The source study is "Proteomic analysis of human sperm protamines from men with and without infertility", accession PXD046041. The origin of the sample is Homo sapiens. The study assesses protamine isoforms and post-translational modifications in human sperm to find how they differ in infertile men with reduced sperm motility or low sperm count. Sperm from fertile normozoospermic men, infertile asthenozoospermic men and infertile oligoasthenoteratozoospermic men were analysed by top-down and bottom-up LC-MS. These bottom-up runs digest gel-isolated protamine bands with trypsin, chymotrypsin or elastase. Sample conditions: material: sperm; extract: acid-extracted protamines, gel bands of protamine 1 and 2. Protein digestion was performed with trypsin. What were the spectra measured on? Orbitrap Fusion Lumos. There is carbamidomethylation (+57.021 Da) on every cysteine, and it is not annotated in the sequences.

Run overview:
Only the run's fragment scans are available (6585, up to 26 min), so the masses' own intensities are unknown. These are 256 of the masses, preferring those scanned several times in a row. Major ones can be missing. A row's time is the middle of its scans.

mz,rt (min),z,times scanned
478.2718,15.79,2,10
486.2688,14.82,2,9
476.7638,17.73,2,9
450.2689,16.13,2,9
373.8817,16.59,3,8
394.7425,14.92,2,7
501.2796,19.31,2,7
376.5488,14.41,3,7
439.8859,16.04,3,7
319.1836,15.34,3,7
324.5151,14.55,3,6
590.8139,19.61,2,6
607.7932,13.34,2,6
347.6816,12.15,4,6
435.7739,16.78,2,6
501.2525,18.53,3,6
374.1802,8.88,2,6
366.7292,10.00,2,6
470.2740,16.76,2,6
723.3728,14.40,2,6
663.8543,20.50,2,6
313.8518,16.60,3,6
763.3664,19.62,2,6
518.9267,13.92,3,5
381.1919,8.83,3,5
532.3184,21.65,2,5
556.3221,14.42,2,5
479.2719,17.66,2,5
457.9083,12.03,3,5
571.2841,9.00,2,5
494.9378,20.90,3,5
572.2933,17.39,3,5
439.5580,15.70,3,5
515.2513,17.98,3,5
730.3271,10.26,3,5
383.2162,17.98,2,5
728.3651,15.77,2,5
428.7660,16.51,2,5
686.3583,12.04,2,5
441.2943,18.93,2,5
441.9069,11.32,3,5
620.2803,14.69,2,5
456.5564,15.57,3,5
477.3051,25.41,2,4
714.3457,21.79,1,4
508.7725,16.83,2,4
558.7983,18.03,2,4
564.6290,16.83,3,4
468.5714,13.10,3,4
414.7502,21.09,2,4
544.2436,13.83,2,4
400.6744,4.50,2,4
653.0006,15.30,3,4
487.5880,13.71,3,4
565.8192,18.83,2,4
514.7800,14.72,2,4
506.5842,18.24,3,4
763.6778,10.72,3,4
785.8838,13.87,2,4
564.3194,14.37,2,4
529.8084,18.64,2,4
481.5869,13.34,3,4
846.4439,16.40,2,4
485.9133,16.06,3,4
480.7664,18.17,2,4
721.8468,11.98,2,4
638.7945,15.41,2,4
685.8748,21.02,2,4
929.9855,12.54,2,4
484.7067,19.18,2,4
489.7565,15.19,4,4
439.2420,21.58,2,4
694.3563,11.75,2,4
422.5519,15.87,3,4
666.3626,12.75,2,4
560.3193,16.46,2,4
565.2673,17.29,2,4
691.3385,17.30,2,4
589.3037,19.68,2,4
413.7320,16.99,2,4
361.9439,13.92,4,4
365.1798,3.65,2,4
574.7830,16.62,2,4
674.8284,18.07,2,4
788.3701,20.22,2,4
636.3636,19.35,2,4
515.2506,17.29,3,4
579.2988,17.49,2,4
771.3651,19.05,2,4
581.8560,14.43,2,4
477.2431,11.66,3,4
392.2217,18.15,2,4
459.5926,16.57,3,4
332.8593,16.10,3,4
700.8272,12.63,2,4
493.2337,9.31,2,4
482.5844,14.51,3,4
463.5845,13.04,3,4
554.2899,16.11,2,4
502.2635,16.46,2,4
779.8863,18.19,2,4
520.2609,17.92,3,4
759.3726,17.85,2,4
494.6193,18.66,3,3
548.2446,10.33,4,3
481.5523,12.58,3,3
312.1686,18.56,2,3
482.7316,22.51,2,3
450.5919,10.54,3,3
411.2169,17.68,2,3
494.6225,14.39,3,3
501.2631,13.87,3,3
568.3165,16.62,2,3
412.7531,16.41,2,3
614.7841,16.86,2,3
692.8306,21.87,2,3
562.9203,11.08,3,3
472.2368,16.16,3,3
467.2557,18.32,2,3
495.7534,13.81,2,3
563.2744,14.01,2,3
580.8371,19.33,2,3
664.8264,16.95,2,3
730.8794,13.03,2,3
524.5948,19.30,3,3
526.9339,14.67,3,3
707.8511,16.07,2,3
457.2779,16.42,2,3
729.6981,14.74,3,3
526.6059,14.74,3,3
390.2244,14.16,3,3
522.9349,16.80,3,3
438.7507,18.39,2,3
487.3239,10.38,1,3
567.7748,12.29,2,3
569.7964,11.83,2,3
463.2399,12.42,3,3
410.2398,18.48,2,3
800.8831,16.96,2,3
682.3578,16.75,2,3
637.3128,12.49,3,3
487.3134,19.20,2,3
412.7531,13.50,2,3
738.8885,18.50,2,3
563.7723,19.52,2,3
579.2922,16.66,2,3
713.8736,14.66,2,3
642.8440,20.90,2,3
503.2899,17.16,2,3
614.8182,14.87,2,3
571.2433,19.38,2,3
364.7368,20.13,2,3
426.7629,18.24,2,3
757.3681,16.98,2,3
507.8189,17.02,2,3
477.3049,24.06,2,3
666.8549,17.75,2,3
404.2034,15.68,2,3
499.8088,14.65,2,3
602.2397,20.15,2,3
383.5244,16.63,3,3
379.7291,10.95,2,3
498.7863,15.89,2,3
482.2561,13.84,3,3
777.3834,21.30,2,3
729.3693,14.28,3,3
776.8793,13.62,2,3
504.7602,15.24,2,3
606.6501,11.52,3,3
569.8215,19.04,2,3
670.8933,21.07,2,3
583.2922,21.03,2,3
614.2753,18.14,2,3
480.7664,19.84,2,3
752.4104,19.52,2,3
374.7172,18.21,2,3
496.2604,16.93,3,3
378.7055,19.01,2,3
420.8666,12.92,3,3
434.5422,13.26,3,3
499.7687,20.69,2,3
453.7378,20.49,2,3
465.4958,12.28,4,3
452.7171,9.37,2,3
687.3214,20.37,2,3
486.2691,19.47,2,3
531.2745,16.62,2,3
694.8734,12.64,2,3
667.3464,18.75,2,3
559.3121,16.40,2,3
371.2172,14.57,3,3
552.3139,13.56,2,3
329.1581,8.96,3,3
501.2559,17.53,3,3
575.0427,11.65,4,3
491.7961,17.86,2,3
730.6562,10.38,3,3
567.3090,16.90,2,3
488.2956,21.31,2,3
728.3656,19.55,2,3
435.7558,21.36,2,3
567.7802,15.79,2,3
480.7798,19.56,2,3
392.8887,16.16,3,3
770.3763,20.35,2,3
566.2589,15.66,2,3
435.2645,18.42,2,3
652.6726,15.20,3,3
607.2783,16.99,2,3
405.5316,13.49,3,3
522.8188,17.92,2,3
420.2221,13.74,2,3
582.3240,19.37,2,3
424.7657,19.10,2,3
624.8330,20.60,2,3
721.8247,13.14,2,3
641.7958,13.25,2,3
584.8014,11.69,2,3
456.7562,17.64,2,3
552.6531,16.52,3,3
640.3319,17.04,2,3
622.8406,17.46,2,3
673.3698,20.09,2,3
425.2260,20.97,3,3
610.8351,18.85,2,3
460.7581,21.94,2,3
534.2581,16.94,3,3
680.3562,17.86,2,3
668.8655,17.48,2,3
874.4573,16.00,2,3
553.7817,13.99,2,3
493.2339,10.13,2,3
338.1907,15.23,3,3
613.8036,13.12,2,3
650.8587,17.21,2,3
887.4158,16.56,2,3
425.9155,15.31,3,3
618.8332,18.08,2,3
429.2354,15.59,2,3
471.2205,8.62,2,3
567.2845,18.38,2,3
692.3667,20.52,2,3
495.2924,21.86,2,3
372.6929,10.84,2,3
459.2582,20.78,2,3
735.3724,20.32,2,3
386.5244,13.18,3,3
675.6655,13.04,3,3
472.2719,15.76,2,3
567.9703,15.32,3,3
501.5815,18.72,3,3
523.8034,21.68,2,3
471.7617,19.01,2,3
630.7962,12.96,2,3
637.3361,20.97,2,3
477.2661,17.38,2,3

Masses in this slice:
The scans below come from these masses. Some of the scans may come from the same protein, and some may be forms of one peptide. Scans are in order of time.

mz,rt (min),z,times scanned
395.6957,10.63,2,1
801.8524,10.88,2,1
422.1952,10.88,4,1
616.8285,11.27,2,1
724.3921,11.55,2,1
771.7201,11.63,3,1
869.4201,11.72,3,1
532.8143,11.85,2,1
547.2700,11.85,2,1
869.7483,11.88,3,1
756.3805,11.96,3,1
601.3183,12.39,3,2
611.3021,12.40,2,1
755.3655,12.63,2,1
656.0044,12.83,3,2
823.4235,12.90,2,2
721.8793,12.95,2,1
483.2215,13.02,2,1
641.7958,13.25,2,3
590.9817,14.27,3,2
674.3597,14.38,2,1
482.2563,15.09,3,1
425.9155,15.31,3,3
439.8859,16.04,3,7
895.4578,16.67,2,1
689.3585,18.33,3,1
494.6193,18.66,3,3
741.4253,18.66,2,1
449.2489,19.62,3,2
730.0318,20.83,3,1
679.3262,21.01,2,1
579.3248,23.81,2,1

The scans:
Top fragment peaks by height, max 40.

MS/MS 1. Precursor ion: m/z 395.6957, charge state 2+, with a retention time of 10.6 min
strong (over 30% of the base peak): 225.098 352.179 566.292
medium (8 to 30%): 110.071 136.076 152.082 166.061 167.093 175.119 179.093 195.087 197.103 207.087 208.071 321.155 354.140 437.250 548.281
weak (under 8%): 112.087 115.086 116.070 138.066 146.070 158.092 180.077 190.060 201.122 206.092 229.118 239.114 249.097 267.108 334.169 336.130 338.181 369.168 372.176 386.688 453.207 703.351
Assignments:
  566.292 y(5)
  703.351 y(6)
  352.179 y(6)^2+
  225.098 b(2)
  548.281 y(5)-18
  207.087 b(2)-18
  197.103 a(2)
  386.688 prec-18^2+
  110.071 H immonium
Candidate: SHSGFQK 40%; none of these 60%
From: Origin recognition complex subunit 3 (ORC3, Q9UBD5), if the peptide is right

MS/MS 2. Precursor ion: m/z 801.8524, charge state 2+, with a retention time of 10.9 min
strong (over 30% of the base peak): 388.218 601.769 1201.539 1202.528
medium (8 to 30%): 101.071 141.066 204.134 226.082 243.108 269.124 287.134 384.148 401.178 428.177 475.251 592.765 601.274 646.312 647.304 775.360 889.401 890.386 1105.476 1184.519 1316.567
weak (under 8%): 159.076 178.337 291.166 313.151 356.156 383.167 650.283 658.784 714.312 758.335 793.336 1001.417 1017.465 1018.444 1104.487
Assignments:
  204.134 y(2)
  291.166 y(3)
  388.218 y(4)
  475.251 y(5)
  647.304 y(7)
  775.360 y(8)
  890.386 y(9)
  1018.444 y(10)
  1105.476 y(11)
  1202.528 y(12)
  601.769 y(12)^2+
  1316.567 y(13)
  658.784 y(13)^2+
  159.076 b(2)
  287.134 b(3)
  401.178 b(4)
  758.335 y(8)-17
  1001.417 y(10)-17
  1184.519 y(12)-18
  592.765 y(12)-18^2+
  650.283 y(13)-17^2+
  714.312 y(14)-17^2+
  141.066 b(2)-18
  269.124 b(3)-18
  383.167 b(4)-18
  384.148 b(4)-17
  793.336 prec-17^2+
  243.108 int QN
  313.151 int PSQ
  428.177 int PSQD
  101.071 Q immonium
Candidate: GTQNPSQDQGN(deam)SPSGK 75%; GTQNPSQDQ(deam)GNSPSGK 20%
From: Semenogelin-1 (SEMG1, P04279) (or a close relative)

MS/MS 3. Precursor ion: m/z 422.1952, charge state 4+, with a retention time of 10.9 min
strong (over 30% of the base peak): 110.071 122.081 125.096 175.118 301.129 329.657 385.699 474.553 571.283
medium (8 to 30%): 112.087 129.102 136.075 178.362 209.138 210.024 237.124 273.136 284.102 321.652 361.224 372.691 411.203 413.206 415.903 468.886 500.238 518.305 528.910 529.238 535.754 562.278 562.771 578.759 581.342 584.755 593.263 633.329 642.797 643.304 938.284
Assignments: nothing assigned
Candidate: no peptide assigned

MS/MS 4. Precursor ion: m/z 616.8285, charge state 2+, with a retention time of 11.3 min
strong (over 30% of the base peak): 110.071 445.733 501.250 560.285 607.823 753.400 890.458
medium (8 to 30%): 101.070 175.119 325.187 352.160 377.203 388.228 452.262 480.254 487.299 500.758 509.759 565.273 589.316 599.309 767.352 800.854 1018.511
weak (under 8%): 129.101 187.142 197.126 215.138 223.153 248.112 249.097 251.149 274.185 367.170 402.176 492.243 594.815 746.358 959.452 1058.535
Assignments:
  175.119 y(1)
  274.185 y(2)
  388.228 y(3)
  487.299 y(4)
  753.400 y(6)
  377.203 y(6)^2+
  890.458 y(7)
  445.733 y(7)^2+
  1018.511 y(8)
  509.759 y(8)^2+
  560.285 y(9)^2+
  215.138 b(2)
  480.254 b(4)
  746.358 b(6)
  959.452 b(8)
  1058.535 b(9)
  500.758 y(8)-18^2+
  501.250 y(8)-17^2+
  197.126 b(2)-18
  325.187 b(3)-18
  599.309 b(5)-18
  187.142 a(2)
  452.262 a(4)
  607.823 prec-18^2+
  367.170 int TQH
  101.070 Q immonium
  110.071 H immonium
Candidate: LTQHHEVNVR 99%
From: Histone H1t (H1-6, P22492)

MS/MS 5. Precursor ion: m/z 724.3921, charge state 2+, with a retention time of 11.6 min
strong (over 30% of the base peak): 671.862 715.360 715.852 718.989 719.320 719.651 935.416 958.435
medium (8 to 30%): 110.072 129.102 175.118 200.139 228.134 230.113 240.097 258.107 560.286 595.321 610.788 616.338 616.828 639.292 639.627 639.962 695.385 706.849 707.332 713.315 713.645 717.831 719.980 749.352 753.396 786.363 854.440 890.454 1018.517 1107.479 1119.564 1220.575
Relative to scan 4, the neutral mass is about 215.13 Da heavier. The peaks in common include scan 4's y(1), y(6), y(7), y(8) and y(9)^2+. Moved by the same mass: scan 4's b(4) to 695.385 (b(6) here).
Assignments:
  175.118 y(1)
  616.338 y(5)
  753.396 y(6)
  890.454 y(7)
  1018.517 y(8)
  1119.564 y(9)
  560.286 y(9)^2+
  616.828 y(10)^2+
  695.385 b(6)
  110.072 H immonium
Candidate: SKLTQHHEVNVR 98%
From: Histone H1t (H1-6, P22492)

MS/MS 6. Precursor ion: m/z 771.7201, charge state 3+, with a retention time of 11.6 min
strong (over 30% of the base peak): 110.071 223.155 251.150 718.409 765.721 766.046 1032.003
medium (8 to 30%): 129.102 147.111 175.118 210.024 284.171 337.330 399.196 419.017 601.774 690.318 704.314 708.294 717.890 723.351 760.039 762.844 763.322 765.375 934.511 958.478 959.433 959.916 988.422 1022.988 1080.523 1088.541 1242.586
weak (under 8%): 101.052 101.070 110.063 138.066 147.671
Assignments:
  147.111 y(1)
  1242.586 y(10)
  690.318 y(11)^2+
  1032.003 y(18)^2+
  1088.541 y(19)^2+
  251.150 b(2)
  934.511 b(9)
  129.102 y(1)-18
  1022.988 y(18)-18^2+
  223.155 a(2)
  765.721 prec-18^3+
  766.046 prec-17^3+
  101.070 Q immonium
  110.071 H immonium
Candidate: HLGGSQQLLHNKQEGRDH(ox)DK 20%; HLGGSQQLLH(ox)NKQEGRDHDK 10%; none of these 70%
From: Semenogelin-1 (SEMG1, P04279), if the peptide is right

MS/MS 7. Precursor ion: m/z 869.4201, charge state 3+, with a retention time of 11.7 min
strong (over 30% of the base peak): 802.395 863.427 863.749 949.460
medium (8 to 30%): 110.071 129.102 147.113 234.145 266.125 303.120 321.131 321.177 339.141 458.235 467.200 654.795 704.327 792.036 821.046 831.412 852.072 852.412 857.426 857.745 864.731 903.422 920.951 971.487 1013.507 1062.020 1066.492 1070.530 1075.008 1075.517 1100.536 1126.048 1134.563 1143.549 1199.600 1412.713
Assignments:
  147.113 y(1)
  234.145 y(2)
  321.177 y(3)
  458.235 y(4)
  971.487 y(8)
  1100.536 y(9)
  1199.600 y(10)
  1412.713 y(12)
  852.412 y(14)^2+
  920.951 y(15)^2+
  949.460 y(16)^2+
  1013.507 y(17)^2+
  1070.530 y(18)^2+
  1134.563 y(19)^2+
  802.395 y(20)^3+
  339.141 b(3)
  467.200 b(4)
  903.422 b(8)
  654.795 b(11)^2+
  704.327 b(12)^2+
  1075.008 b(18)^2+
  1143.549 b(19)^2+
  129.102 y(1)-18
  1062.020 y(18)-17^2+
  1126.048 y(19)-17^2+
  321.131 b(3)-18
  863.749 prec-17^3+
  266.125 int HQ
  110.071 H immonium
  1075.517 b(18)^2+ isotope
Candidate: NSHQNKGHYQNVVEVREEHSSK 99%
From: Semenogelin-1 (SEMG1, P04279)

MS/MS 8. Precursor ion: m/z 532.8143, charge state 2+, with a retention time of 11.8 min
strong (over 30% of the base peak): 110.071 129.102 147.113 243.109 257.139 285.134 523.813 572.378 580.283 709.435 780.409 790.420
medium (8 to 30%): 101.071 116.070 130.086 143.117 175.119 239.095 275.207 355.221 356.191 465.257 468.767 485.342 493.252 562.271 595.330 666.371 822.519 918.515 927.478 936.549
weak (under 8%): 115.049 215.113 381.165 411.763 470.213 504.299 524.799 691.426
Assignments:
  147.113 y(1)
  275.207 y(2)
  485.342 y(4)
  572.378 y(5)
  709.435 y(6)
  355.221 y(6)^2+
  822.519 y(7)
  411.763 y(7)^2+
  504.299 y(9)^2+
  115.049 b(2)
  243.109 b(3)
  356.191 b(4)
  493.252 b(5)
  580.283 b(6)
  790.420 b(8)
  918.515 b(9)
  129.102 y(1)-18
  130.086 y(1)-17
  691.426 y(6)-18
  562.271 b(6)-18
  215.113 a(3)
  465.257 a(5)
  523.813 prec-18^2+
  101.071 Q immonium
  110.071 H immonium
Candidate: GGQLHSPLKK 99%
From: Protein FAM209A (FAM209A, Q5JX71)

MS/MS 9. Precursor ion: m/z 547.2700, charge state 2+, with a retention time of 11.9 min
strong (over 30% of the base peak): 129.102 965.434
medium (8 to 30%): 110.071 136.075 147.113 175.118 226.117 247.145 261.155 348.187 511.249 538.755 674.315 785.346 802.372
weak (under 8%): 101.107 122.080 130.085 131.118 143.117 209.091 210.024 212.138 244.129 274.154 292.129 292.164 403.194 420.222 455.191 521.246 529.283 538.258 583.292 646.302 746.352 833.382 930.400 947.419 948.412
Assignments:
  147.113 y(1)
  261.155 y(2)
  348.187 y(3)
  511.249 y(4)
  674.315 y(5)
  802.372 y(6)
  965.434 y(7)
  292.164 b(2)
  420.222 b(3)
  583.292 b(4)
  746.352 b(5)
  833.382 b(6)
  947.419 b(7)
  129.102 y(1)-18
  130.085 y(1)-17
  244.129 y(2)-17
  785.346 y(6)-17
  948.412 y(7)-17
  274.154 b(2)-18
  403.194 b(3)-17
  930.400 b(7)-17
  101.107 a(1)
  538.258 prec-18^2+
  538.755 prec-17^2+
  292.129 int YQ
  455.191 int YQY
  136.075 Y immonium
Candidate: KYQYYSNK 99%
From: Phospholipase A2, membrane associated (PLA2G2A, P14555)

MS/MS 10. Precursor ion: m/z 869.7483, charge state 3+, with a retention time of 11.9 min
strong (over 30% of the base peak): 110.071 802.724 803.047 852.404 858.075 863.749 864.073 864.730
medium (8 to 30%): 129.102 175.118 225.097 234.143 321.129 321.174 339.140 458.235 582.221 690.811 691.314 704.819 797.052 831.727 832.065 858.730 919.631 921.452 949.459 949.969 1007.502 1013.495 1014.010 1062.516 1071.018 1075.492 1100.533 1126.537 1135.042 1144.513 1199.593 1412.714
Relative to scan 7, this peptide measures about 0.98 Da heavier. Recurring here: scan 7's y(3), y(4), y(9), y(10), y(12), y(14)^2+, y(16)^2+ and y(17)^2+. Moved by the same mass, divided by the ion's charge: scan 7's b(12)^2+ to 704.819, b(18)^2+ to 1075.492, y(18)^2+ to 1071.018, y(19)^2+ to 1135.042, y(20)^3+ to 802.724.
Assignments:
  234.143 y(2)
  321.174 y(3)
  458.235 y(4)
  1100.533 y(9)
  1199.593 y(10)
  1412.714 y(12)
  852.404 y(14)^2+
  949.459 y(16)^2+
  1013.495 y(17)^2+
  1071.018 y(18)^2+
  1135.042 y(19)^2+
  802.724 y(20)^3+
  831.727 y(21)^3+
  339.140 b(3)
  582.221 b(5)
  704.819 b(12)^2+
  1075.492 b(18)^2+
  129.102 y(1)-18
  1062.516 y(18)-17^2+
  1126.537 y(19)-17^2+
  321.129 b(3)-18
  225.097 b(4)-18^2+
  863.749 prec-18^3+
  864.073 prec-17^3+
  110.071 H immonium
  832.065 y(21)^3+ isotope
  949.969 y(16)^2+ isotope
Candidate: NSHQN(deam)KGHYQNVVEVREEHSSK 95%
From: Semenogelin-1 (SEMG1, P04279)

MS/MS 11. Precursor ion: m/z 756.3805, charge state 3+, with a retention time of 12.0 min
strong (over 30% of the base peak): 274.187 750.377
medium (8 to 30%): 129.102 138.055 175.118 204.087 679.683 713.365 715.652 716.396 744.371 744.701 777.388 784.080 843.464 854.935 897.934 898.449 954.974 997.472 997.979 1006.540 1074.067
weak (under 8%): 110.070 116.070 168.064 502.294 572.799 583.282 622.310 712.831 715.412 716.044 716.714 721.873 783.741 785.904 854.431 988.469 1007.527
Assignments:
  175.118 y(1)
  274.187 y(2)
  502.294 y(4)
  715.412 y(6)
  843.464 y(7)
  1006.540 y(8)
  721.873 y(12)^2+
  785.904 y(13)^2+
  854.431 y(14)^2+
  954.974 y(16)^2+
  679.683 y(17)^3+
  712.831 b(12)^2+
  997.472 b(17)^2+
  713.365 y(12)-17^2+
  777.388 y(13)-17^2+
  622.310 b(11)-18^2+
  988.469 b(17)-18^2+
  750.377 prec-18^3+
  110.070 H immonium
  854.935 y(14)^2+ isotope
  997.979 b(17)^2+ isotope
Candidate: ETKNSHQNKGHYQNVVEVR 99%
From: Semenogelin-1 (SEMG1, P04279)

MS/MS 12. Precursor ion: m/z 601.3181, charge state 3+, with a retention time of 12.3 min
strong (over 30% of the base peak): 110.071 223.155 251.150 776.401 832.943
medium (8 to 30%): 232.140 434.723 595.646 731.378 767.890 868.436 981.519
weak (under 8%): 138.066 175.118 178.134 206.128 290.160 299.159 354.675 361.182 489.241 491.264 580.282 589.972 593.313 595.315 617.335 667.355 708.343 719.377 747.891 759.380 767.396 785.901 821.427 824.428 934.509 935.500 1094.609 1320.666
Assignments:
  175.118 y(1)
  232.140 y(2)
  361.182 y(3)
  489.241 y(4)
  617.335 y(5)
  731.378 y(6)
  868.436 y(7)
  434.723 y(7)^2+
  981.519 y(8)
  491.264 y(8)^2+
  1094.609 y(9)
  719.377 y(12)^2+
  747.891 y(13)^2+
  776.401 y(14)^2+
  832.943 y(15)^2+
  251.150 b(2)
  580.282 b(6)
  708.343 b(7)
  354.675 b(7)^2+
  821.427 b(8)
  934.509 b(9)
  593.313 b(11)^2+
  785.901 b(14)^2+
  667.355 y(11)-17^2+
  767.396 y(14)-18^2+
  767.890 y(14)-17^2+
  824.428 y(15)-17^2+
  290.160 b(3)-18
  223.155 a(2)
  595.315 prec-18^3+
  595.646 prec-17^3+
  110.071 H immonium
Candidate: HLGGSQQLLHNKQEGR 99%
From: Semenogelin-1 (SEMG1, P04279)

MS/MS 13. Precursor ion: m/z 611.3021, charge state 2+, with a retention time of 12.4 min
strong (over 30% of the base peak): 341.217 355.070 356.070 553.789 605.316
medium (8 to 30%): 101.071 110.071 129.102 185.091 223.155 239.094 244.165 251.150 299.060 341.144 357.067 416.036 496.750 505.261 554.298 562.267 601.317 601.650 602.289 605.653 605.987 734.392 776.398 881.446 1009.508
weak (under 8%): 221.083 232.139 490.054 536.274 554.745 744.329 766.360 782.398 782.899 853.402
Assignments:
  244.165 y(2)
  341.217 y(3)
  734.392 y(6)
  1009.508 y(8)
  505.261 y(8)^2+
  553.789 y(9)^2+
  341.144 b(3)
  744.329 b(6)
  129.102 y(1)-18
  496.750 y(8)-17^2+
  185.091 a(2)
  766.360 int PQFQQH
  101.071 Q immonium
  110.071 H immonium
Candidate: DPQFQQHPPK 99%
From: Isoform 3 of Calcium-binding tyrosine phosphorylation-regulated protein (CABYR, O75952-3)

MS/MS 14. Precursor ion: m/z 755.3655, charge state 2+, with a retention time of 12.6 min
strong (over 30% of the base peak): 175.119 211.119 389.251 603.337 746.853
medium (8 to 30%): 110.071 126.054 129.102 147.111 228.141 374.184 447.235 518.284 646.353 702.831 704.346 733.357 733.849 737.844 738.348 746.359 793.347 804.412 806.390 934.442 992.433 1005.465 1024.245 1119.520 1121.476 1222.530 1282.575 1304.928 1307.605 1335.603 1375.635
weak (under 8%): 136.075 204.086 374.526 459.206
Assignments:
  175.119 y(1)
  389.251 y(3)
  518.284 y(4)
  646.353 y(5)
  806.390 y(6)
  934.442 y(7)
  1005.465 y(8)
  1119.520 y(9)
  1282.575 y(10)
  228.141 b(2)
  704.346 b(6)
  992.433 b(8)
  1121.476 b(9)
  1222.530 b(10)
  1335.603 b(11)
  459.206 y(7)-17^2+
  211.119 b(2)-17
  374.184 b(3)-17
  746.359 prec-18^2+
  746.853 prec-17^2+
  136.075 Y immonium
Candidate: ARYNAQCQETIR 99%
From: Midkine (MDK, P21741)

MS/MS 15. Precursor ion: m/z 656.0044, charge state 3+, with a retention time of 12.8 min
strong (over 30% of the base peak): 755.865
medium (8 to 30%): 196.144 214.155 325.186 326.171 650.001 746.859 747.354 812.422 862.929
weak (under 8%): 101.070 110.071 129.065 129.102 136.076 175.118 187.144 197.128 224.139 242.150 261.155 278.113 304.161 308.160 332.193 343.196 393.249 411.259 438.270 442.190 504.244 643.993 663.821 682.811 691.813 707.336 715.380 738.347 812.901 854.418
Assignments:
  261.155 y(2)
  332.193 y(3)
  663.821 y(11)^2+
  707.336 y(12)^2+
  755.865 y(13)^2+
  862.929 y(15)^2+
  242.150 b(2)
  343.196 b(3)
  129.102 y(1)-18
  746.859 y(13)-18^2+
  747.354 y(13)-17^2+
  854.418 y(15)-17^2+
  224.139 b(2)-18
  325.186 b(3)-18
  326.171 b(3)-17
  438.270 b(4)-18
  101.070 a(1)
  214.155 a(2)
  650.001 prec-18^3+
  442.190 int PSQE
  110.071 H immonium
Candidate: QITIPSQEQEHSQKANK 99%
From: Semenogelin-1 (SEMG1, P04279)

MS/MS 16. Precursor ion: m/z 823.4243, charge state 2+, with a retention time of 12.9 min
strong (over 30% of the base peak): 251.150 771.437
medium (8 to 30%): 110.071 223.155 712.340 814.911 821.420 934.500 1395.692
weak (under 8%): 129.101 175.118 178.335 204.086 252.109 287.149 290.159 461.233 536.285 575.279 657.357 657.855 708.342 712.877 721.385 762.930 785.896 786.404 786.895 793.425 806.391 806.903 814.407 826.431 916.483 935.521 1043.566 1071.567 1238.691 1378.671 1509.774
Compared with scan 12, the neutral mass is about 156.10 Da lighter. Shared peaks include that scan's b(2), b(7), b(8), b(9) and b(14)^2+. Moved by the same mass: scan 12's y(5) to 461.233 (y(4) here), y(6) to 575.279 (y(5) here), y(7) to 712.340 (y(6) here).
Assignments:
  461.233 y(4)
  575.279 y(5)
  712.340 y(6)
  1395.692 y(13)
  251.150 b(2)
  708.342 b(7)
  821.420 b(8)
  934.500 b(9)
  1071.567 b(10)
  536.285 b(10)^2+
  657.357 b(12)^2+
  721.385 b(13)^2+
  785.896 b(14)^2+
  1378.671 y(13)-17
  290.159 b(3)-18
  712.877 b(13)-17^2+
  223.155 a(2)
  793.425 a(8)
  1043.566 a(10)
  814.407 prec-18^2+
  814.911 prec-17^2+
  252.109 int HN
  110.071 H immonium
  657.855 b(12)^2+ isotope
Candidate: HLGGSQQLLHNKQEG 99%
From: Semenogelin-1 (SEMG1, P04279)

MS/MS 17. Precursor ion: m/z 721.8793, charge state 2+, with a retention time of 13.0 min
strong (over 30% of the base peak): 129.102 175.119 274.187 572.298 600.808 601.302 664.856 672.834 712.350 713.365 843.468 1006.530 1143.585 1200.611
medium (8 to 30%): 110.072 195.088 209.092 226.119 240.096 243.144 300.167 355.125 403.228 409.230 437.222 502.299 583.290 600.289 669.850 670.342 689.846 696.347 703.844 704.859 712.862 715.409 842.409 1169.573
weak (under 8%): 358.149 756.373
Against scan 11, this peptide measures about 824.38 Da lighter. The peaks in common include scan 11's y(1), y(2), y(4), y(6), y(7) and y(8).
Assignments:
  175.119 y(1)
  274.187 y(2)
  403.228 y(3)
  502.299 y(4)
  715.409 y(6)
  843.468 y(7)
  1006.530 y(8)
  1143.585 y(9)
  572.298 y(9)^2+
  1200.611 y(10)
  600.808 y(10)^2+
  664.856 y(11)^2+
  243.144 b(2)
  300.167 b(3)
  437.222 b(4)
  600.289 b(5)
  1169.573 b(10)
  226.119 b(2)-17
  409.230 a(4)
  713.365 prec-17^2+
  195.088 int GH
  358.149 int GHY
  110.072 H immonium
Candidate: NKGHYQNVVEVR 99%
From: Semenogelin-1 (SEMG1, P04279)

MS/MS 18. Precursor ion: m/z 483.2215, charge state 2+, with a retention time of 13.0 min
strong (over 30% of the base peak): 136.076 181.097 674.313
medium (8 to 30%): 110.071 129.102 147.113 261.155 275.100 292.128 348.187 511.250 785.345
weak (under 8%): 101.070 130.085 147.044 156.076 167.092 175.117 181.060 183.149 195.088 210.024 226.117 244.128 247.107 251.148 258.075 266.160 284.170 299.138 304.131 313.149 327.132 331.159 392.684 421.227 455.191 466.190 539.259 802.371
Compared with scan 9, the neutral mass is about 128.10 Da lighter. Shared peaks include that scan's y(1), y(2), y(3), y(4), y(5) and y(6). Shifted by that mass: that scan's b(3) to 292.128 (b(2) here), b(4) to 455.191 (b(3) here).
Assignments:
  147.113 y(1)
  261.155 y(2)
  348.187 y(3)
  511.250 y(4)
  674.313 y(5)
  802.371 y(6)
  292.128 b(2)
  455.191 b(3)
  129.102 y(1)-18
  130.085 y(1)-17
  244.128 y(2)-17
  331.159 y(3)-17
  785.345 y(6)-17
  392.684 y(6)-18^2+
  275.100 b(2)-17
  299.138 int YY-28
  327.132 int YY
  101.070 Q immonium
  136.076 Y immonium
Candidate: YQYYSNK 99%
From: Phospholipase A2, membrane associated (PLA2G2A, P14555)

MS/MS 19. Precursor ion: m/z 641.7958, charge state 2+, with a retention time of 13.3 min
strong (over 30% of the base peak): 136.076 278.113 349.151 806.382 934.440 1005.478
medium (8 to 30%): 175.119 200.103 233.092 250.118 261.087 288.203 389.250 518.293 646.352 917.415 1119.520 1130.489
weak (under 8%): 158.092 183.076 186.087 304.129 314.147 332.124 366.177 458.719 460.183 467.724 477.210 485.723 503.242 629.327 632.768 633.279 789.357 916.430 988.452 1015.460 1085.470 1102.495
Compared with scan 14, this peptide measures about 227.14 Da lighter. The peaks in common include that scan's y(1), y(3), y(4), y(5), y(6), y(7), y(8) and y(9). Shifted by that mass: that scan's b(6) to 477.210 (b(4) here).
Assignments:
  175.119 y(1)
  288.203 y(2)
  389.250 y(3)
  518.293 y(4)
  646.352 y(5)
  806.382 y(6)
  934.440 y(7)
  467.724 y(7)^2+
  1005.478 y(8)
  503.242 y(8)^2+
  1119.520 y(9)
  278.113 b(2)
  349.151 b(3)
  477.210 b(4)
  158.092 y(1)-17
  629.327 y(5)-17
  789.357 y(6)-17
  916.430 y(7)-18
  917.415 y(7)-17
  458.719 y(7)-18^2+
  988.452 y(8)-17
  1102.495 y(9)-17
  261.087 b(2)-17
  332.124 b(3)-17
  460.183 b(4)-17
  250.118 a(2)
  633.279 prec-17^2+
  186.087 int NA
  200.103 int AQ
  314.147 int NAQ
  136.076 Y immonium
Candidate: YNAQCQETIR 99%
From: Midkine (MDK, P21741)

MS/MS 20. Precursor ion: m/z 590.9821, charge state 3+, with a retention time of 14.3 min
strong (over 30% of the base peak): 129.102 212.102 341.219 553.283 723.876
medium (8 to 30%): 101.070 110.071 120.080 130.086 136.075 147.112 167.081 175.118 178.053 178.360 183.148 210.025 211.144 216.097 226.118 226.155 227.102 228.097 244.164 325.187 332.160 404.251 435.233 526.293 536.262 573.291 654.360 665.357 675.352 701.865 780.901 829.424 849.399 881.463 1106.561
Assignments:
  147.112 y(1)
  244.164 y(2)
  341.219 y(3)
  881.463 y(7)
  1106.561 y(9)
  675.352 y(11)^2+
  723.876 y(12)^2+
  780.901 y(13)^2+
  829.424 y(14)^2+
  553.283 y(14)^3+
  211.144 b(2)
  325.187 b(3)
  665.357 b(6)
  129.102 y(1)-18
  130.086 y(1)-17
  226.155 y(2)-18
  183.148 a(2)
  212.102 int PN
  226.118 int PQ
  101.070 Q immonium
  110.071 H immonium
  120.080 F immonium
Candidate: LPNPKDPQFQQHPPK 99%
From: Isoform 3 of Calcium-binding tyrosine phosphorylation-regulated protein (CABYR, O75952-3)

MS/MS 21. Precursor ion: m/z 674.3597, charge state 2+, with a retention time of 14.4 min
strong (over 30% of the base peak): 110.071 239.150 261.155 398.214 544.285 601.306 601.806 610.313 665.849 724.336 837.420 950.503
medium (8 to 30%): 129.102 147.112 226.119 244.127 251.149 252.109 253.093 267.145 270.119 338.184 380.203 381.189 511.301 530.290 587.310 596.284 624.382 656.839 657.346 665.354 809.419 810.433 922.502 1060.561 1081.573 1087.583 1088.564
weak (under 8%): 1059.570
Assignments:
  147.112 y(1)
  261.155 y(2)
  398.214 y(3)
  511.301 y(4)
  624.382 y(5)
  1081.573 y(10)
  267.145 b(2)
  381.189 b(4)
  596.284 b(6)
  724.336 b(7)
  837.420 b(8)
  950.503 b(9)
  544.285 b(10)^2+
  601.306 b(11)^2+
  129.102 y(1)-18
  244.127 y(2)-17
  380.203 y(3)-18
  239.150 a(2)
  922.502 a(9)
  665.354 prec-18^2+
  665.849 prec-17^2+
  251.149 int LH
  252.109 int HN
  110.071 H immonium
  601.806 b(11)^2+ isotope
Candidate: H(ox)LGGSQQLLHNK 70%; none of these 30%
From: Semenogelin-1 (SEMG1, P04279), if the peptide is right

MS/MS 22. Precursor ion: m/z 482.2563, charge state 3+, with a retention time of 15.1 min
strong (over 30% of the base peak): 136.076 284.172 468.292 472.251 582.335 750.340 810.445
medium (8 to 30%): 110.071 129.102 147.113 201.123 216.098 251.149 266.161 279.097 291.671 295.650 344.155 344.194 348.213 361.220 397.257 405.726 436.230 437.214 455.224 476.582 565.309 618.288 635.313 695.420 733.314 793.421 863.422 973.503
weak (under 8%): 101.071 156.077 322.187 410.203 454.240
Assignments:
  147.113 y(1)
  284.172 y(2)
  397.257 y(3)
  468.292 y(4)
  582.335 y(5)
  291.671 y(5)^2+
  695.420 y(6)
  348.213 y(6)^2+
  810.445 y(7)
  405.726 y(7)^2+
  973.503 y(8)
  344.194 b(3)
  472.251 b(4)
  635.313 b(5)
  750.340 b(6)
  863.422 b(7)
  129.102 y(1)-18
  266.161 y(2)-18
  565.309 y(5)-17
  793.421 y(7)-17
  454.240 b(4)-18
  455.224 b(4)-17
  618.288 b(5)-17
  733.314 b(6)-17
  476.582 prec-17^3+
  216.098 int SQ
  251.149 int LH
  279.097 int YD
  322.187 int ALH
  344.155 int SQQ
  436.230 int NALH
  101.071 Q immonium
  110.071 H immonium
  136.076 Y immonium
Candidate: KSQQYDLNALHK 99%
From: Semenogelin-1 (SEMG1, P04279) (or a close relative)

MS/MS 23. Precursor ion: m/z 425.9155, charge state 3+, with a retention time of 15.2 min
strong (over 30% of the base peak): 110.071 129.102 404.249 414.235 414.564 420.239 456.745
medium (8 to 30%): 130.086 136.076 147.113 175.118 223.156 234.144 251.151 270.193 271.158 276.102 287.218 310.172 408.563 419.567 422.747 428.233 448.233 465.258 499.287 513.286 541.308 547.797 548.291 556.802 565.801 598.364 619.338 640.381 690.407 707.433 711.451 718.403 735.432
Assignments:
  147.113 y(1)
  234.144 y(2)
  404.249 y(4)
  270.193 b(2)
  465.258 b(7)^2+
  129.102 y(1)-18
  130.086 y(1)-17
  428.233 b(6)-17^2+
  456.745 b(7)-17^2+
  513.286 b(8)-17^2+
  556.802 b(9)-17^2+
  420.239 prec-17^3+
Candidate: RLRLWM(ox)GLSK 35%; RLRLW(ox)MGLSK 30%; none of these 35%
From: Polycystin-1 (PKD1, P98161), if the peptide is right

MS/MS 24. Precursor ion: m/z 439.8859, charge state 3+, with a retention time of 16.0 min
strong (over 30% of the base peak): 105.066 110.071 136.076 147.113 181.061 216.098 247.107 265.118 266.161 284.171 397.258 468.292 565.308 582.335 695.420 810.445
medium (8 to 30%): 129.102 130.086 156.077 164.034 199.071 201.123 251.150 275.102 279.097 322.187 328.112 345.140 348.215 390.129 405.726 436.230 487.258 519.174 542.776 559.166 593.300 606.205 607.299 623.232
Relative to scan 22, this peptide measures about 127.11 Da lighter. The peaks in common include that scan's y(2), y(3), y(4), y(5), y(6), y(6)^2+, y(7) and y(7)^2+. Moved by the same mass: scan 22's b(4) to 345.140 (b(3) here), b(6) to 623.232 (b(5) here).
Assignments:
  147.113 y(1)
  284.171 y(2)
  397.258 y(3)
  468.292 y(4)
  582.335 y(5)
  695.420 y(6)
  348.215 y(6)^2+
  810.445 y(7)
  405.726 y(7)^2+
  487.258 y(8)^2+
  216.098 b(2)
  345.140 b(3)
  623.232 b(5)
  129.102 y(1)-18
  130.086 y(1)-17
  266.161 y(2)-18
  565.308 y(5)-17
  542.776 y(9)-18^2+
  607.299 y(10)-17^2+
  199.071 b(2)-17
  328.112 b(3)-17
  606.205 b(5)-17
  251.150 int LH
  279.097 int YD
  322.187 int ALH
  436.230 int NALH
  110.071 H immonium
  136.076 Y immonium
Candidate: SQQ(deam)YDLNALHK 98%
From: Semenogelin-1 (SEMG1, P04279) (or a close relative)

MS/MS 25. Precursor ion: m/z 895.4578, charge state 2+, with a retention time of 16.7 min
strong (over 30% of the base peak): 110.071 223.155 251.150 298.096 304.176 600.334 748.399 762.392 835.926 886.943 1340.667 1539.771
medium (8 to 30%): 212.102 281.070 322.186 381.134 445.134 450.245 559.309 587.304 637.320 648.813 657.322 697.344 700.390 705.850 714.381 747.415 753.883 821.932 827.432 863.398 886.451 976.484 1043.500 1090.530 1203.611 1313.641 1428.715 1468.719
Assignments:
  747.415 y(6)
  976.484 y(8)
  1090.530 y(9)
  1203.611 y(10)
  1340.667 y(11)
  1468.719 y(12)
  1539.771 y(13)
  251.150 b(2)
  322.186 b(3)
  450.245 b(4)
  587.304 b(5)
  700.390 b(6)
  1043.500 b(9)
  1313.641 b(11)
  657.322 b(11)^2+
  705.850 b(12)^2+
  762.392 b(13)^2+
  835.926 b(14)^2+
  304.176 b(3)-18
  648.813 b(11)-17^2+
  697.344 b(12)-17^2+
  753.883 b(13)-17^2+
  223.155 a(2)
  559.309 a(5)
  886.451 prec-18^2+
  886.943 prec-17^2+
  212.102 int NP
  110.071 H immonium
Candidate: HLAQHLNNDRNPLFT 99%
From: Semenogelin-1 (SEMG1, P04279)

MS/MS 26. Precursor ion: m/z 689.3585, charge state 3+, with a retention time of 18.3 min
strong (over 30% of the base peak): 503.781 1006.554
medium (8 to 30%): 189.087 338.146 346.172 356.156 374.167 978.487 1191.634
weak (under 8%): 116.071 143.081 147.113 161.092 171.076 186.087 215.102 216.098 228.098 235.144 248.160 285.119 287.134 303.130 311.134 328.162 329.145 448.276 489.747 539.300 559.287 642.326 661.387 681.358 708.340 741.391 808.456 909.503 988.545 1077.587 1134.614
Assignments:
  147.113 y(1)
  978.487 y(8)
  489.747 y(8)^2+
  708.340 b(6)
  741.391 b(7)-64
  235.144 a(2)
Candidate: YVAM(ox)QVPIAVPADEKYQK 60%; none of these 40%
From: Isoform 3 of Calcium-binding tyrosine phosphorylation-regulated protein (CABYR, O75952-3), if the peptide is right

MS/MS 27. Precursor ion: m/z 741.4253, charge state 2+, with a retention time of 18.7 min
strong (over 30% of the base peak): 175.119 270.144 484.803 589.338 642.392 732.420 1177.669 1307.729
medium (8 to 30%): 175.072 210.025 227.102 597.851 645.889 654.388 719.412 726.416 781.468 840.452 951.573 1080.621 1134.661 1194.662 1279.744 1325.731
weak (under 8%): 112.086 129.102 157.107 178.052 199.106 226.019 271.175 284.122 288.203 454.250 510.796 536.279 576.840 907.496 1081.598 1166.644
Assignments:
  175.119 y(1)
  288.203 y(2)
  642.392 y(6)
  484.803 y(9)^2+
  597.851 y(11)^2+
  654.388 y(12)^2+
  175.072 b(2)
  840.452 b(8)
  1307.729 b(13)
  157.107 y(1)-18
  271.175 y(2)-17
  781.468 y(7)-17
  951.573 y(9)-17
  1080.621 y(10)-17
  1177.669 y(11)-17
  589.338 y(11)-17^2+
  270.144 b(3)-18
  1279.744 a(13)
  732.420 prec-18^2+
  199.106 int PE-28
  227.102 int PE
  284.122 int PEG
  112.086 R-17 immonium
Candidate: SSLPEGIRPGTVLR 90%
From: Galectin-7 (LGALS7, P47929)

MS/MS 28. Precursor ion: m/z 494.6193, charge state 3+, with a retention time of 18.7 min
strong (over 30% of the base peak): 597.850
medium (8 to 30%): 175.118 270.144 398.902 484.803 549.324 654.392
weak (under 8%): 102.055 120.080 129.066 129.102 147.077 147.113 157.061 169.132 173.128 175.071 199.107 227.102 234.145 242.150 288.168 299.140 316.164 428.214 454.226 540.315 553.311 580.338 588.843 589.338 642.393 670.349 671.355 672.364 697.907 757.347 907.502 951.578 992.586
Same neutral mass as scan 27, at another charge and at about the same time. The peaks in common include that scan's b(2), y(1), y(6), y(9)^2+, y(11)^2+ and y(12)^2+.
Assignments:
  175.118 y(1)
  642.393 y(6)
  484.803 y(9)^2+
  549.324 y(10)^2+
  597.850 y(11)^2+
  398.902 y(11)^3+
  654.392 y(12)^2+
  697.907 y(13)^2+
  175.071 b(2)
  951.578 y(9)-17
  540.315 y(10)-18^2+
  588.843 y(11)-18^2+
  589.338 y(11)-17^2+
  157.061 b(2)-18
  270.144 b(3)-18
  147.077 a(2)
  199.107 int PE-28
  227.102 int PE
  553.311 int PEGIR
  102.055 E immonium
Candidate: SSLPEGIRPGTVLR 99%
From: Galectin-7 (LGALS7, P47929)

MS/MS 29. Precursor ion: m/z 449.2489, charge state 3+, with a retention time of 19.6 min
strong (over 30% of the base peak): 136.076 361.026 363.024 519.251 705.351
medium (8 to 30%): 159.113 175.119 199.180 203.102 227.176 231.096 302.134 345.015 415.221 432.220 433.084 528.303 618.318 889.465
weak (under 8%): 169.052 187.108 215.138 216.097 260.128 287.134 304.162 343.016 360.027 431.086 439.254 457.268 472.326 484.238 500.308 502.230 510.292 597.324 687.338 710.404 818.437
Assignments:
  175.119 y(1)
  304.162 y(2)
  432.220 y(3)
  519.251 y(4)
  260.128 y(4)^2+
  618.318 y(5)
  705.351 y(6)
  818.437 y(7)
  889.465 y(8)
  227.176 b(2)
  457.268 b(4)
  528.303 b(5)
  287.134 y(2)-17
  502.230 y(4)-17
  687.338 y(6)-18
  439.254 b(4)-18
  510.292 b(5)-18
  710.404 b(7)-18
  199.180 a(2)
  500.308 a(5)
  159.113 int SV-28
  187.108 int SV
  203.102 int TE-28
  215.138 int IT
  216.097 int SQ
  231.096 int TE
  302.134 int TEA
  415.221 int ITEA
Candidate: LITEALSVSQER 99%
From: Histone H1t (H1-6, P22492)

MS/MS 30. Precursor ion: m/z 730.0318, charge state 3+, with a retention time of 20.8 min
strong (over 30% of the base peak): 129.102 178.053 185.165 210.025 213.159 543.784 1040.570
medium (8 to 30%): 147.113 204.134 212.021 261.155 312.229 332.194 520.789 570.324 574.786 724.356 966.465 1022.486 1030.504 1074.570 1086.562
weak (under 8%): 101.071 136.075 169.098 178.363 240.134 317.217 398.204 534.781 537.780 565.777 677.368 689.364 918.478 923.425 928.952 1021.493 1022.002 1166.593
Assignments:
  147.113 y(1)
  261.155 y(2)
  332.194 y(3)
  1166.593 y(10)
  966.465 y(18)^2+
  1030.504 y(19)^2+
  923.425 b(9)
  1022.486 b(10)
  928.952 b(17)^2+
  1021.493 b(19)^2+
  129.102 y(1)-18
  1022.002 y(19)-17^2+
  240.134 b(2)-17
  724.356 prec-17^3+
  101.071 Q immonium
  136.075 Y immonium
Candidate: KQGGSQSSYVLQTEELVANK, carrying a sodium ion in place of a proton (+21.982 Da) at an undetermined site 40%; none of these 60%
From: Semenogelin-1 (SEMG1, P04279), if the peptide is right

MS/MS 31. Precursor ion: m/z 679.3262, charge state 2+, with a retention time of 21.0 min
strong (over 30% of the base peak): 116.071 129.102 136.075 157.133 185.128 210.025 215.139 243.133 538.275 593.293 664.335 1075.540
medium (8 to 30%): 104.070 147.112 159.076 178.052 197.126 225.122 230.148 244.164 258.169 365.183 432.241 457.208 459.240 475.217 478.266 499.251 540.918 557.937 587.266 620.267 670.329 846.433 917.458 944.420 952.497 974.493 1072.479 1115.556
Assignments:
  147.112 y(1)
  365.183 y(3)
  478.266 y(4)
  593.293 y(5)
  664.335 y(6)
  944.420 y(8)
  1072.479 y(10)
  587.266 y(11)^2+
  185.128 b(2)
  129.102 y(1)-18
  846.433 y(8)-98
  917.458 y(9)-98
  459.240 y(9)-98^2+
  974.493 y(10)-98
  1075.540 y(11)-98
  538.275 y(11)-98^2+
  157.133 a(2)
  670.329 prec-18^2+
Candidate: AITGAS(ph)LADIM(ox)AK 99%
From: Large ribosomal subunit protein eL24 (RPL24, P83731)

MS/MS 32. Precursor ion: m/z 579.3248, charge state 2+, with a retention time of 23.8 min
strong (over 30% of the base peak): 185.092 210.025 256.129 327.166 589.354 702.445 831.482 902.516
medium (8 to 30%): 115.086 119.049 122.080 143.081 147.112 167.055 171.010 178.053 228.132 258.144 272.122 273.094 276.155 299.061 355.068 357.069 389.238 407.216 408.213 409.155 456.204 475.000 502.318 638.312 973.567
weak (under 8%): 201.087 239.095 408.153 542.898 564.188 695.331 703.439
Assignments:
  147.112 y(1)
  276.155 y(2)
  389.238 y(3)
  502.318 y(4)
  589.354 y(5)
  702.445 y(6)
  831.482 y(7)
  902.516 y(8)
  185.092 b(2)
  256.129 b(3)
  327.166 b(4)
  456.204 b(5)
  258.144 y(2)-18
  638.312 b(7)-18
  228.132 a(3)
  115.086 int AA-28
  143.081 int AA
  201.087 int AE
  272.122 int AAE
Candidate: (ac)-AAAAELSLLEK 99%
From: Eukaryotic translation elongation factor 1 epsilon-1 (EEF1E1, O43324)

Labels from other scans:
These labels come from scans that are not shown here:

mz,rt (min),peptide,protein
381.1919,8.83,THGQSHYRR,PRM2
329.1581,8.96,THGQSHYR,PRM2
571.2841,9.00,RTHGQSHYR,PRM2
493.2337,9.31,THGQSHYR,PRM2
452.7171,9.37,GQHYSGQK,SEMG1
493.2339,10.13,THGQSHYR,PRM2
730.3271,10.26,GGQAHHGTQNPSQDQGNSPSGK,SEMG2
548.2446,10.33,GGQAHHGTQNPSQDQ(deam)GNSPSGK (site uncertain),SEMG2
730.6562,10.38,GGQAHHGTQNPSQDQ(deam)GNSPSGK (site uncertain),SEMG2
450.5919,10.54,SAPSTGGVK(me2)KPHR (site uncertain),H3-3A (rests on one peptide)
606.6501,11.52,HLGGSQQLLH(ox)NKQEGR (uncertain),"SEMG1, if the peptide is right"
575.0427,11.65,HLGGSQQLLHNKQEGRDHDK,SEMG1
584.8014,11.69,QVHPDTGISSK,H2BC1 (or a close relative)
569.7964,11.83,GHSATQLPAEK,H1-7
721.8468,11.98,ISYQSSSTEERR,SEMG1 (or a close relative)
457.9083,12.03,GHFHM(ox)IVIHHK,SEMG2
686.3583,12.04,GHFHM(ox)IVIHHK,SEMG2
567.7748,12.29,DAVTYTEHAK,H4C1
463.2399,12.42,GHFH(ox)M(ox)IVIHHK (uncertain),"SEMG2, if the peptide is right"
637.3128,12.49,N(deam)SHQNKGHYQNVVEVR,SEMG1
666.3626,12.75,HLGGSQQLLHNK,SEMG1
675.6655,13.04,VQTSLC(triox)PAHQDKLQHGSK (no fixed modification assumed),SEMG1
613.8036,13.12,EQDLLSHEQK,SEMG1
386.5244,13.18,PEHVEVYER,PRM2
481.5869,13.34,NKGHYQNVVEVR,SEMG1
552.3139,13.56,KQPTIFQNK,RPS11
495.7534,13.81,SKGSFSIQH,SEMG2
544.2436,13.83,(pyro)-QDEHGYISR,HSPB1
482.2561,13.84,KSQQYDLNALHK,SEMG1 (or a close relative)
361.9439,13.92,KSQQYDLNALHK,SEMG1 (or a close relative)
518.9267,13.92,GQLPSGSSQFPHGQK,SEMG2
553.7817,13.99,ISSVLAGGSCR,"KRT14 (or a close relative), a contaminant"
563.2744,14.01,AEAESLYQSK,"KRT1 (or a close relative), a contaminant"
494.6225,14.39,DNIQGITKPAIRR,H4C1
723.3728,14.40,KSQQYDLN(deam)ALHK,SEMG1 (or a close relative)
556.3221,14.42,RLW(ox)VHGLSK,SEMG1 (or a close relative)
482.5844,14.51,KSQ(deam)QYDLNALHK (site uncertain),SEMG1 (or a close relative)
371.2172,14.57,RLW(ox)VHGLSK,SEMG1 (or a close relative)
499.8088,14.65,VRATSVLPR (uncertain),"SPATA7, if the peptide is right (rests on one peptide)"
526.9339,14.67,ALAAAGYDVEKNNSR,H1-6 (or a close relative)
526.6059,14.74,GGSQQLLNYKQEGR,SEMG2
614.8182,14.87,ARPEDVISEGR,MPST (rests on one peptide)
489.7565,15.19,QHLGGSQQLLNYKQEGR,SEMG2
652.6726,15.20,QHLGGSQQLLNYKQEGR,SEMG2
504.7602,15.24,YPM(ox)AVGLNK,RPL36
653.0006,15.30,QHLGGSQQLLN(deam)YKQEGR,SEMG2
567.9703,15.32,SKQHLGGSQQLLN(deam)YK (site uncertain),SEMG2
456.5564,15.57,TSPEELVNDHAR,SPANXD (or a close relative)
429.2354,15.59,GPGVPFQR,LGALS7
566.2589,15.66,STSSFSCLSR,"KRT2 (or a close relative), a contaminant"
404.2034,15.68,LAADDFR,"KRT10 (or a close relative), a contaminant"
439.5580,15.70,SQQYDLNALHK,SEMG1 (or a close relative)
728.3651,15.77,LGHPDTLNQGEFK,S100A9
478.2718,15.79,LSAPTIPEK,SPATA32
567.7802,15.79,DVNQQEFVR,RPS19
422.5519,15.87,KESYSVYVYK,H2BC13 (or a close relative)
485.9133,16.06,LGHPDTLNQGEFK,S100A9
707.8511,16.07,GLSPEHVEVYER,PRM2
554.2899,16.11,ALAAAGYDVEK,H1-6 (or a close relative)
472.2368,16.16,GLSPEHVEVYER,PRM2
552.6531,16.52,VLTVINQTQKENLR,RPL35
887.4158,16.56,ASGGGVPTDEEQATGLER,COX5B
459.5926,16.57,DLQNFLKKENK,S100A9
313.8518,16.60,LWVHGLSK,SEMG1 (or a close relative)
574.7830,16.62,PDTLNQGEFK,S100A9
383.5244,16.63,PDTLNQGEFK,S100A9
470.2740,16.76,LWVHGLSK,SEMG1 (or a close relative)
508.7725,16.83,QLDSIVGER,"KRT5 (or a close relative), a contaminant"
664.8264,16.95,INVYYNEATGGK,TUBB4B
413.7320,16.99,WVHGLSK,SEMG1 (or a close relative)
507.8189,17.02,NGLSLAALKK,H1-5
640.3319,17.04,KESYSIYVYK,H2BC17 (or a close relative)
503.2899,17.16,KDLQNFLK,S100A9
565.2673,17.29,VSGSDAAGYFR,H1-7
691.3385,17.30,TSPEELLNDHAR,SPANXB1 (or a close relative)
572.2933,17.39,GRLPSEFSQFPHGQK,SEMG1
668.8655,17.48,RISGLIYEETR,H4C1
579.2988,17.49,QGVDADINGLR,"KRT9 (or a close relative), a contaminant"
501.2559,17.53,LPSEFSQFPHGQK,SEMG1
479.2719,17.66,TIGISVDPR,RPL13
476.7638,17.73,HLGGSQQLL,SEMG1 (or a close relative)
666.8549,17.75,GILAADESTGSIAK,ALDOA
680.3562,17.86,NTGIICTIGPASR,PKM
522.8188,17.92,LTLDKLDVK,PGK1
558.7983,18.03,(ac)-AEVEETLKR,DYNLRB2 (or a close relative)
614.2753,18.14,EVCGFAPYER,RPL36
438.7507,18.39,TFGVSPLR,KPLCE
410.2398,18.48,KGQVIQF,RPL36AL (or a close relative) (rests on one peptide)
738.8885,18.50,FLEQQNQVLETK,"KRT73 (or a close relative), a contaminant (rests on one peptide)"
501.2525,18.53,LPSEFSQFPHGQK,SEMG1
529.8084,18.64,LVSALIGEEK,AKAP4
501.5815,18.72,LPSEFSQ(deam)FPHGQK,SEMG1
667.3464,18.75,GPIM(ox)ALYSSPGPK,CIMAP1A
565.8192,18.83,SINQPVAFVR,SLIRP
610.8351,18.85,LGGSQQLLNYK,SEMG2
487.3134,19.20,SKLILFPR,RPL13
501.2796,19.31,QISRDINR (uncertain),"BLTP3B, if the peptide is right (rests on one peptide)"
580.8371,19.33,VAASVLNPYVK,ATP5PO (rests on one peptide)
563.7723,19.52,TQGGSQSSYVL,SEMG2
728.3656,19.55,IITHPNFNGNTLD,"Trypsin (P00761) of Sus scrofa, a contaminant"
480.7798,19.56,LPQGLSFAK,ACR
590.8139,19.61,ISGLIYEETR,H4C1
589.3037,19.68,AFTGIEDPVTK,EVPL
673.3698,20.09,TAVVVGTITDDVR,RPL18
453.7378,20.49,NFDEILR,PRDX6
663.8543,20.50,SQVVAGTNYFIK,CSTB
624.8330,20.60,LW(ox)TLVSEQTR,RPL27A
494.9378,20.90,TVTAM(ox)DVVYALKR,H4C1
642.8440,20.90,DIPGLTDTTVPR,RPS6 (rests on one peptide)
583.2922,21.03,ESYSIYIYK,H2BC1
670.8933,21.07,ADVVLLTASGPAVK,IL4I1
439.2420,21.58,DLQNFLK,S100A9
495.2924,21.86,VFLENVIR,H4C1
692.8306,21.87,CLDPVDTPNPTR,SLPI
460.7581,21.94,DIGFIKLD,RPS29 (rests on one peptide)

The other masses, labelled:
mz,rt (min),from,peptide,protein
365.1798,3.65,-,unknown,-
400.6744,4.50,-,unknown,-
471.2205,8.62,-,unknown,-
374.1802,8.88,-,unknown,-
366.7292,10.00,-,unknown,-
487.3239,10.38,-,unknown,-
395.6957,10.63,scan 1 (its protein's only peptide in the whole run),SHSGFQK (only a guess),"ORC3, if the peptide is right (rests on one peptide)"
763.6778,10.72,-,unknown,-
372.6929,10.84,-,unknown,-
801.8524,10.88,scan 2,GTQNPSQDQGN(deam)SPSGK (site uncertain),SEMG1 (or a close relative)
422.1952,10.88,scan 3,unknown,-
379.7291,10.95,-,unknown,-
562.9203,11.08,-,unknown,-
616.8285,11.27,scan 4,LTQHHEVNVR,H1-6
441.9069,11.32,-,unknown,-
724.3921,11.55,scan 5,SKLTQHHEVNVR,H1-6
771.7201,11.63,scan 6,HLGGSQQLLHNKQEGRDH(ox)DK (only a guess),"SEMG1, if the peptide is right"
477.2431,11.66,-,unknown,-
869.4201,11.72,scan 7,NSHQNKGHYQNVVEVREEHSSK,SEMG1
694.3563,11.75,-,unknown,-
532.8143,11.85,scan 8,GGQLHSPLKK,FAM209A
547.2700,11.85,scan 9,KYQYYSNK,PLA2G2A
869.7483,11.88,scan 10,NSHQN(deam)KGHYQNVVEVREEHSSK,SEMG1
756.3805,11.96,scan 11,ETKNSHQNKGHYQNVVEVR,SEMG1
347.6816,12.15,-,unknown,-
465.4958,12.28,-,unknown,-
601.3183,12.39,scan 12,HLGGSQQLLHNKQEGR,SEMG1
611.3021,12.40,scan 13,DPQFQQHPPK,CABYR
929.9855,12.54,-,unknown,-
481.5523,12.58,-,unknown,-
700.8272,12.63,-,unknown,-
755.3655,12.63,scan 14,ARYNAQCQETIR,MDK
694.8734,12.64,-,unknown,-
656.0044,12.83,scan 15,QITIPSQEQEHSQKANK,SEMG1
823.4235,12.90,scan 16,HLGGSQQLLHNKQEG,SEMG1
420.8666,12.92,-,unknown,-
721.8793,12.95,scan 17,NKGHYQNVVEVR,SEMG1
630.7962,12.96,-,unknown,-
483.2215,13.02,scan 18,YQYYSNK,PLA2G2A
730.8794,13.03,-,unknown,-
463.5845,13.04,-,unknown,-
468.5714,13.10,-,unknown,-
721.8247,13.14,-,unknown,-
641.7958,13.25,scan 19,YNAQCQETIR,MDK
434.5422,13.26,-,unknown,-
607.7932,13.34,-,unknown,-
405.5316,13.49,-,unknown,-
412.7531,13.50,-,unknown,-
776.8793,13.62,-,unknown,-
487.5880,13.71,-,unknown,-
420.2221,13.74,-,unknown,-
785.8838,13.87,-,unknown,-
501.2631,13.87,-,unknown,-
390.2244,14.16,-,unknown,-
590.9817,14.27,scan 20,LPNPKDPQFQQHPPK,CABYR
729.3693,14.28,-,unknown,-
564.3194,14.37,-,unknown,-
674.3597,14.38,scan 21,H(ox)LGGSQQLLHNK (uncertain),"SEMG1, if the peptide is right"
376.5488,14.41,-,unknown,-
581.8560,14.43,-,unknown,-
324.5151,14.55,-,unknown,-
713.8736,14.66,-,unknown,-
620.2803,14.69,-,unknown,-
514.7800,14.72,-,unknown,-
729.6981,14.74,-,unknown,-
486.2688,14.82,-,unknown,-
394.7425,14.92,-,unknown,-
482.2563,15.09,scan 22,KSQQYDLNALHK,SEMG1 (or a close relative)
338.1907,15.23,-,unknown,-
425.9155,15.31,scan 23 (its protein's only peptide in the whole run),RLRLWM(ox)GLSK (only a guess),"PKD1, if the peptide is right (rests on one peptide)"
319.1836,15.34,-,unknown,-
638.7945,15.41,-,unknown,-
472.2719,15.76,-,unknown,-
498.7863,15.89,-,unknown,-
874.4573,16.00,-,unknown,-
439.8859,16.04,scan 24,SQQ(deam)YDLNALHK,SEMG1 (or a close relative)
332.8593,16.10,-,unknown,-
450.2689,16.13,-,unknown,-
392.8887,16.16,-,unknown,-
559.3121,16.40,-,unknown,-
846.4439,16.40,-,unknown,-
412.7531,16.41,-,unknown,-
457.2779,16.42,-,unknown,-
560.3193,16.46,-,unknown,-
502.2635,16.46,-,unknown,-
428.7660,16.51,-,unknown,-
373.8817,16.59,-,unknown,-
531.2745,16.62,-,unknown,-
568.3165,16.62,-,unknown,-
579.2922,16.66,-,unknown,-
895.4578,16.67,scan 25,HLAQHLNNDRNPLFT,SEMG1
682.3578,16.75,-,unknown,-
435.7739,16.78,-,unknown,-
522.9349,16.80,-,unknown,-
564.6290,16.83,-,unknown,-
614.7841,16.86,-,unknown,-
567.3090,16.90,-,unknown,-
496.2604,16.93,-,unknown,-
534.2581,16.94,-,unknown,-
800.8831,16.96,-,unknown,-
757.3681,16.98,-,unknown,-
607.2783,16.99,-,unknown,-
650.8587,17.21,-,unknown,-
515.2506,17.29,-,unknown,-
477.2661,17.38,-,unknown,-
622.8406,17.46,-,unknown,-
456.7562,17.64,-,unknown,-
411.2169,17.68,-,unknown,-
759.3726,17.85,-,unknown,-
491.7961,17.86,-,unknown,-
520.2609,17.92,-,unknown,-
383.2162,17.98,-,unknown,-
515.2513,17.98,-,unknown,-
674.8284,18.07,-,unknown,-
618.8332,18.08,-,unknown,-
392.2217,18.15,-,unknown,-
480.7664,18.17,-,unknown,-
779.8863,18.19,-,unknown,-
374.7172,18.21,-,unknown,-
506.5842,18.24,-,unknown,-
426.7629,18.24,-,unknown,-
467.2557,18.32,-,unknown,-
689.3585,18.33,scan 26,YVAM(ox)QVPIAVPADEKYQK (uncertain),"CABYR, if the peptide is right"
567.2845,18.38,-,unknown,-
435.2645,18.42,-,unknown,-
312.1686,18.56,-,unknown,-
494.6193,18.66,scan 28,SSLPEGIRPGTVLR,LGALS7
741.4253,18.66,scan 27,SSLPEGIRPGTVLR,LGALS7
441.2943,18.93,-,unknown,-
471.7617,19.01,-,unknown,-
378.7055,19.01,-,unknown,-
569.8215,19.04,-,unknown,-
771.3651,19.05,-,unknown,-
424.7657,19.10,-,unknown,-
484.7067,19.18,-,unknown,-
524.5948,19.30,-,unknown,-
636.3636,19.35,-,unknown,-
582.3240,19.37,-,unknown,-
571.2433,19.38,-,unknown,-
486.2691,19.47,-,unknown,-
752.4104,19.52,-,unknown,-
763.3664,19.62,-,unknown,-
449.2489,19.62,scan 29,LITEALSVSQER,H1-6
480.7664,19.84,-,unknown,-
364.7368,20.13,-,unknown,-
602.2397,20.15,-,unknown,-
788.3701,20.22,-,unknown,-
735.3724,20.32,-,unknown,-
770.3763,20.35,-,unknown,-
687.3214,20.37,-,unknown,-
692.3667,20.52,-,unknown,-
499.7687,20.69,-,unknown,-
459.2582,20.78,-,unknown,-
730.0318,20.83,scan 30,KQGGSQSSYVLQTEELVANK with a sodium ion in place of a proton (+21.982 Da) (unlocalised) (only a guess),"SEMG1, if the peptide is right"
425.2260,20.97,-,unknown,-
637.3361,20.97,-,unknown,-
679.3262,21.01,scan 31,AITGAS(ph)LADIM(ox)AK,RPL24
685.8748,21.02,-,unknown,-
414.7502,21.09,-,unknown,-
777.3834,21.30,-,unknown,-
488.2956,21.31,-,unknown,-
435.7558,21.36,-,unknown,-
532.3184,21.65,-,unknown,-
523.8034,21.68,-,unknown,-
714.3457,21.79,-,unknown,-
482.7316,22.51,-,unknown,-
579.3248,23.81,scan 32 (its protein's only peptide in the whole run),(ac)-AAAAELSLLEK,EEF1E1 (rests on one peptide)
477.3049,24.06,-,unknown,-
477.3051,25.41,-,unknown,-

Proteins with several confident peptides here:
- Scans 2, 7, 10, 11, 12, 15, 16, 17, 22, 24 and 25: 10 peptides of Semenogelin-1 (SEMG1, P04279). These scans cover residues 81-92, 99-114, 138-153, 209-233, 329-345 and 448-462 of its 462 residues. 3 of the peptides could also come from a close relative. Scans 6, 21 and 30 may belong here too.
- Scans 4, 5 and 29: 3 peptides of Histone H1t (H1-6, P22492). These scans cover residues 47-58 and 190-201 of its 207 residues.
- Scans 9 and 18: 2 peptides of Phospholipase A2, membrane associated (PLA2G2A, P14555). These scans cover residues 128-135 of its 144 residues.
- Scans 13 and 20: 2 peptides of Isoform 3 of Calcium-binding tyrosine phosphorylation-regulated protein (CABYR, O75952-3). These scans cover residues 227-241 of its 379 residues. Scan 26 may belong here too.
- Scans 14 and 19: 2 peptides of Midkine (MDK, P21741). These scans cover residues 110-121 of its 143 residues.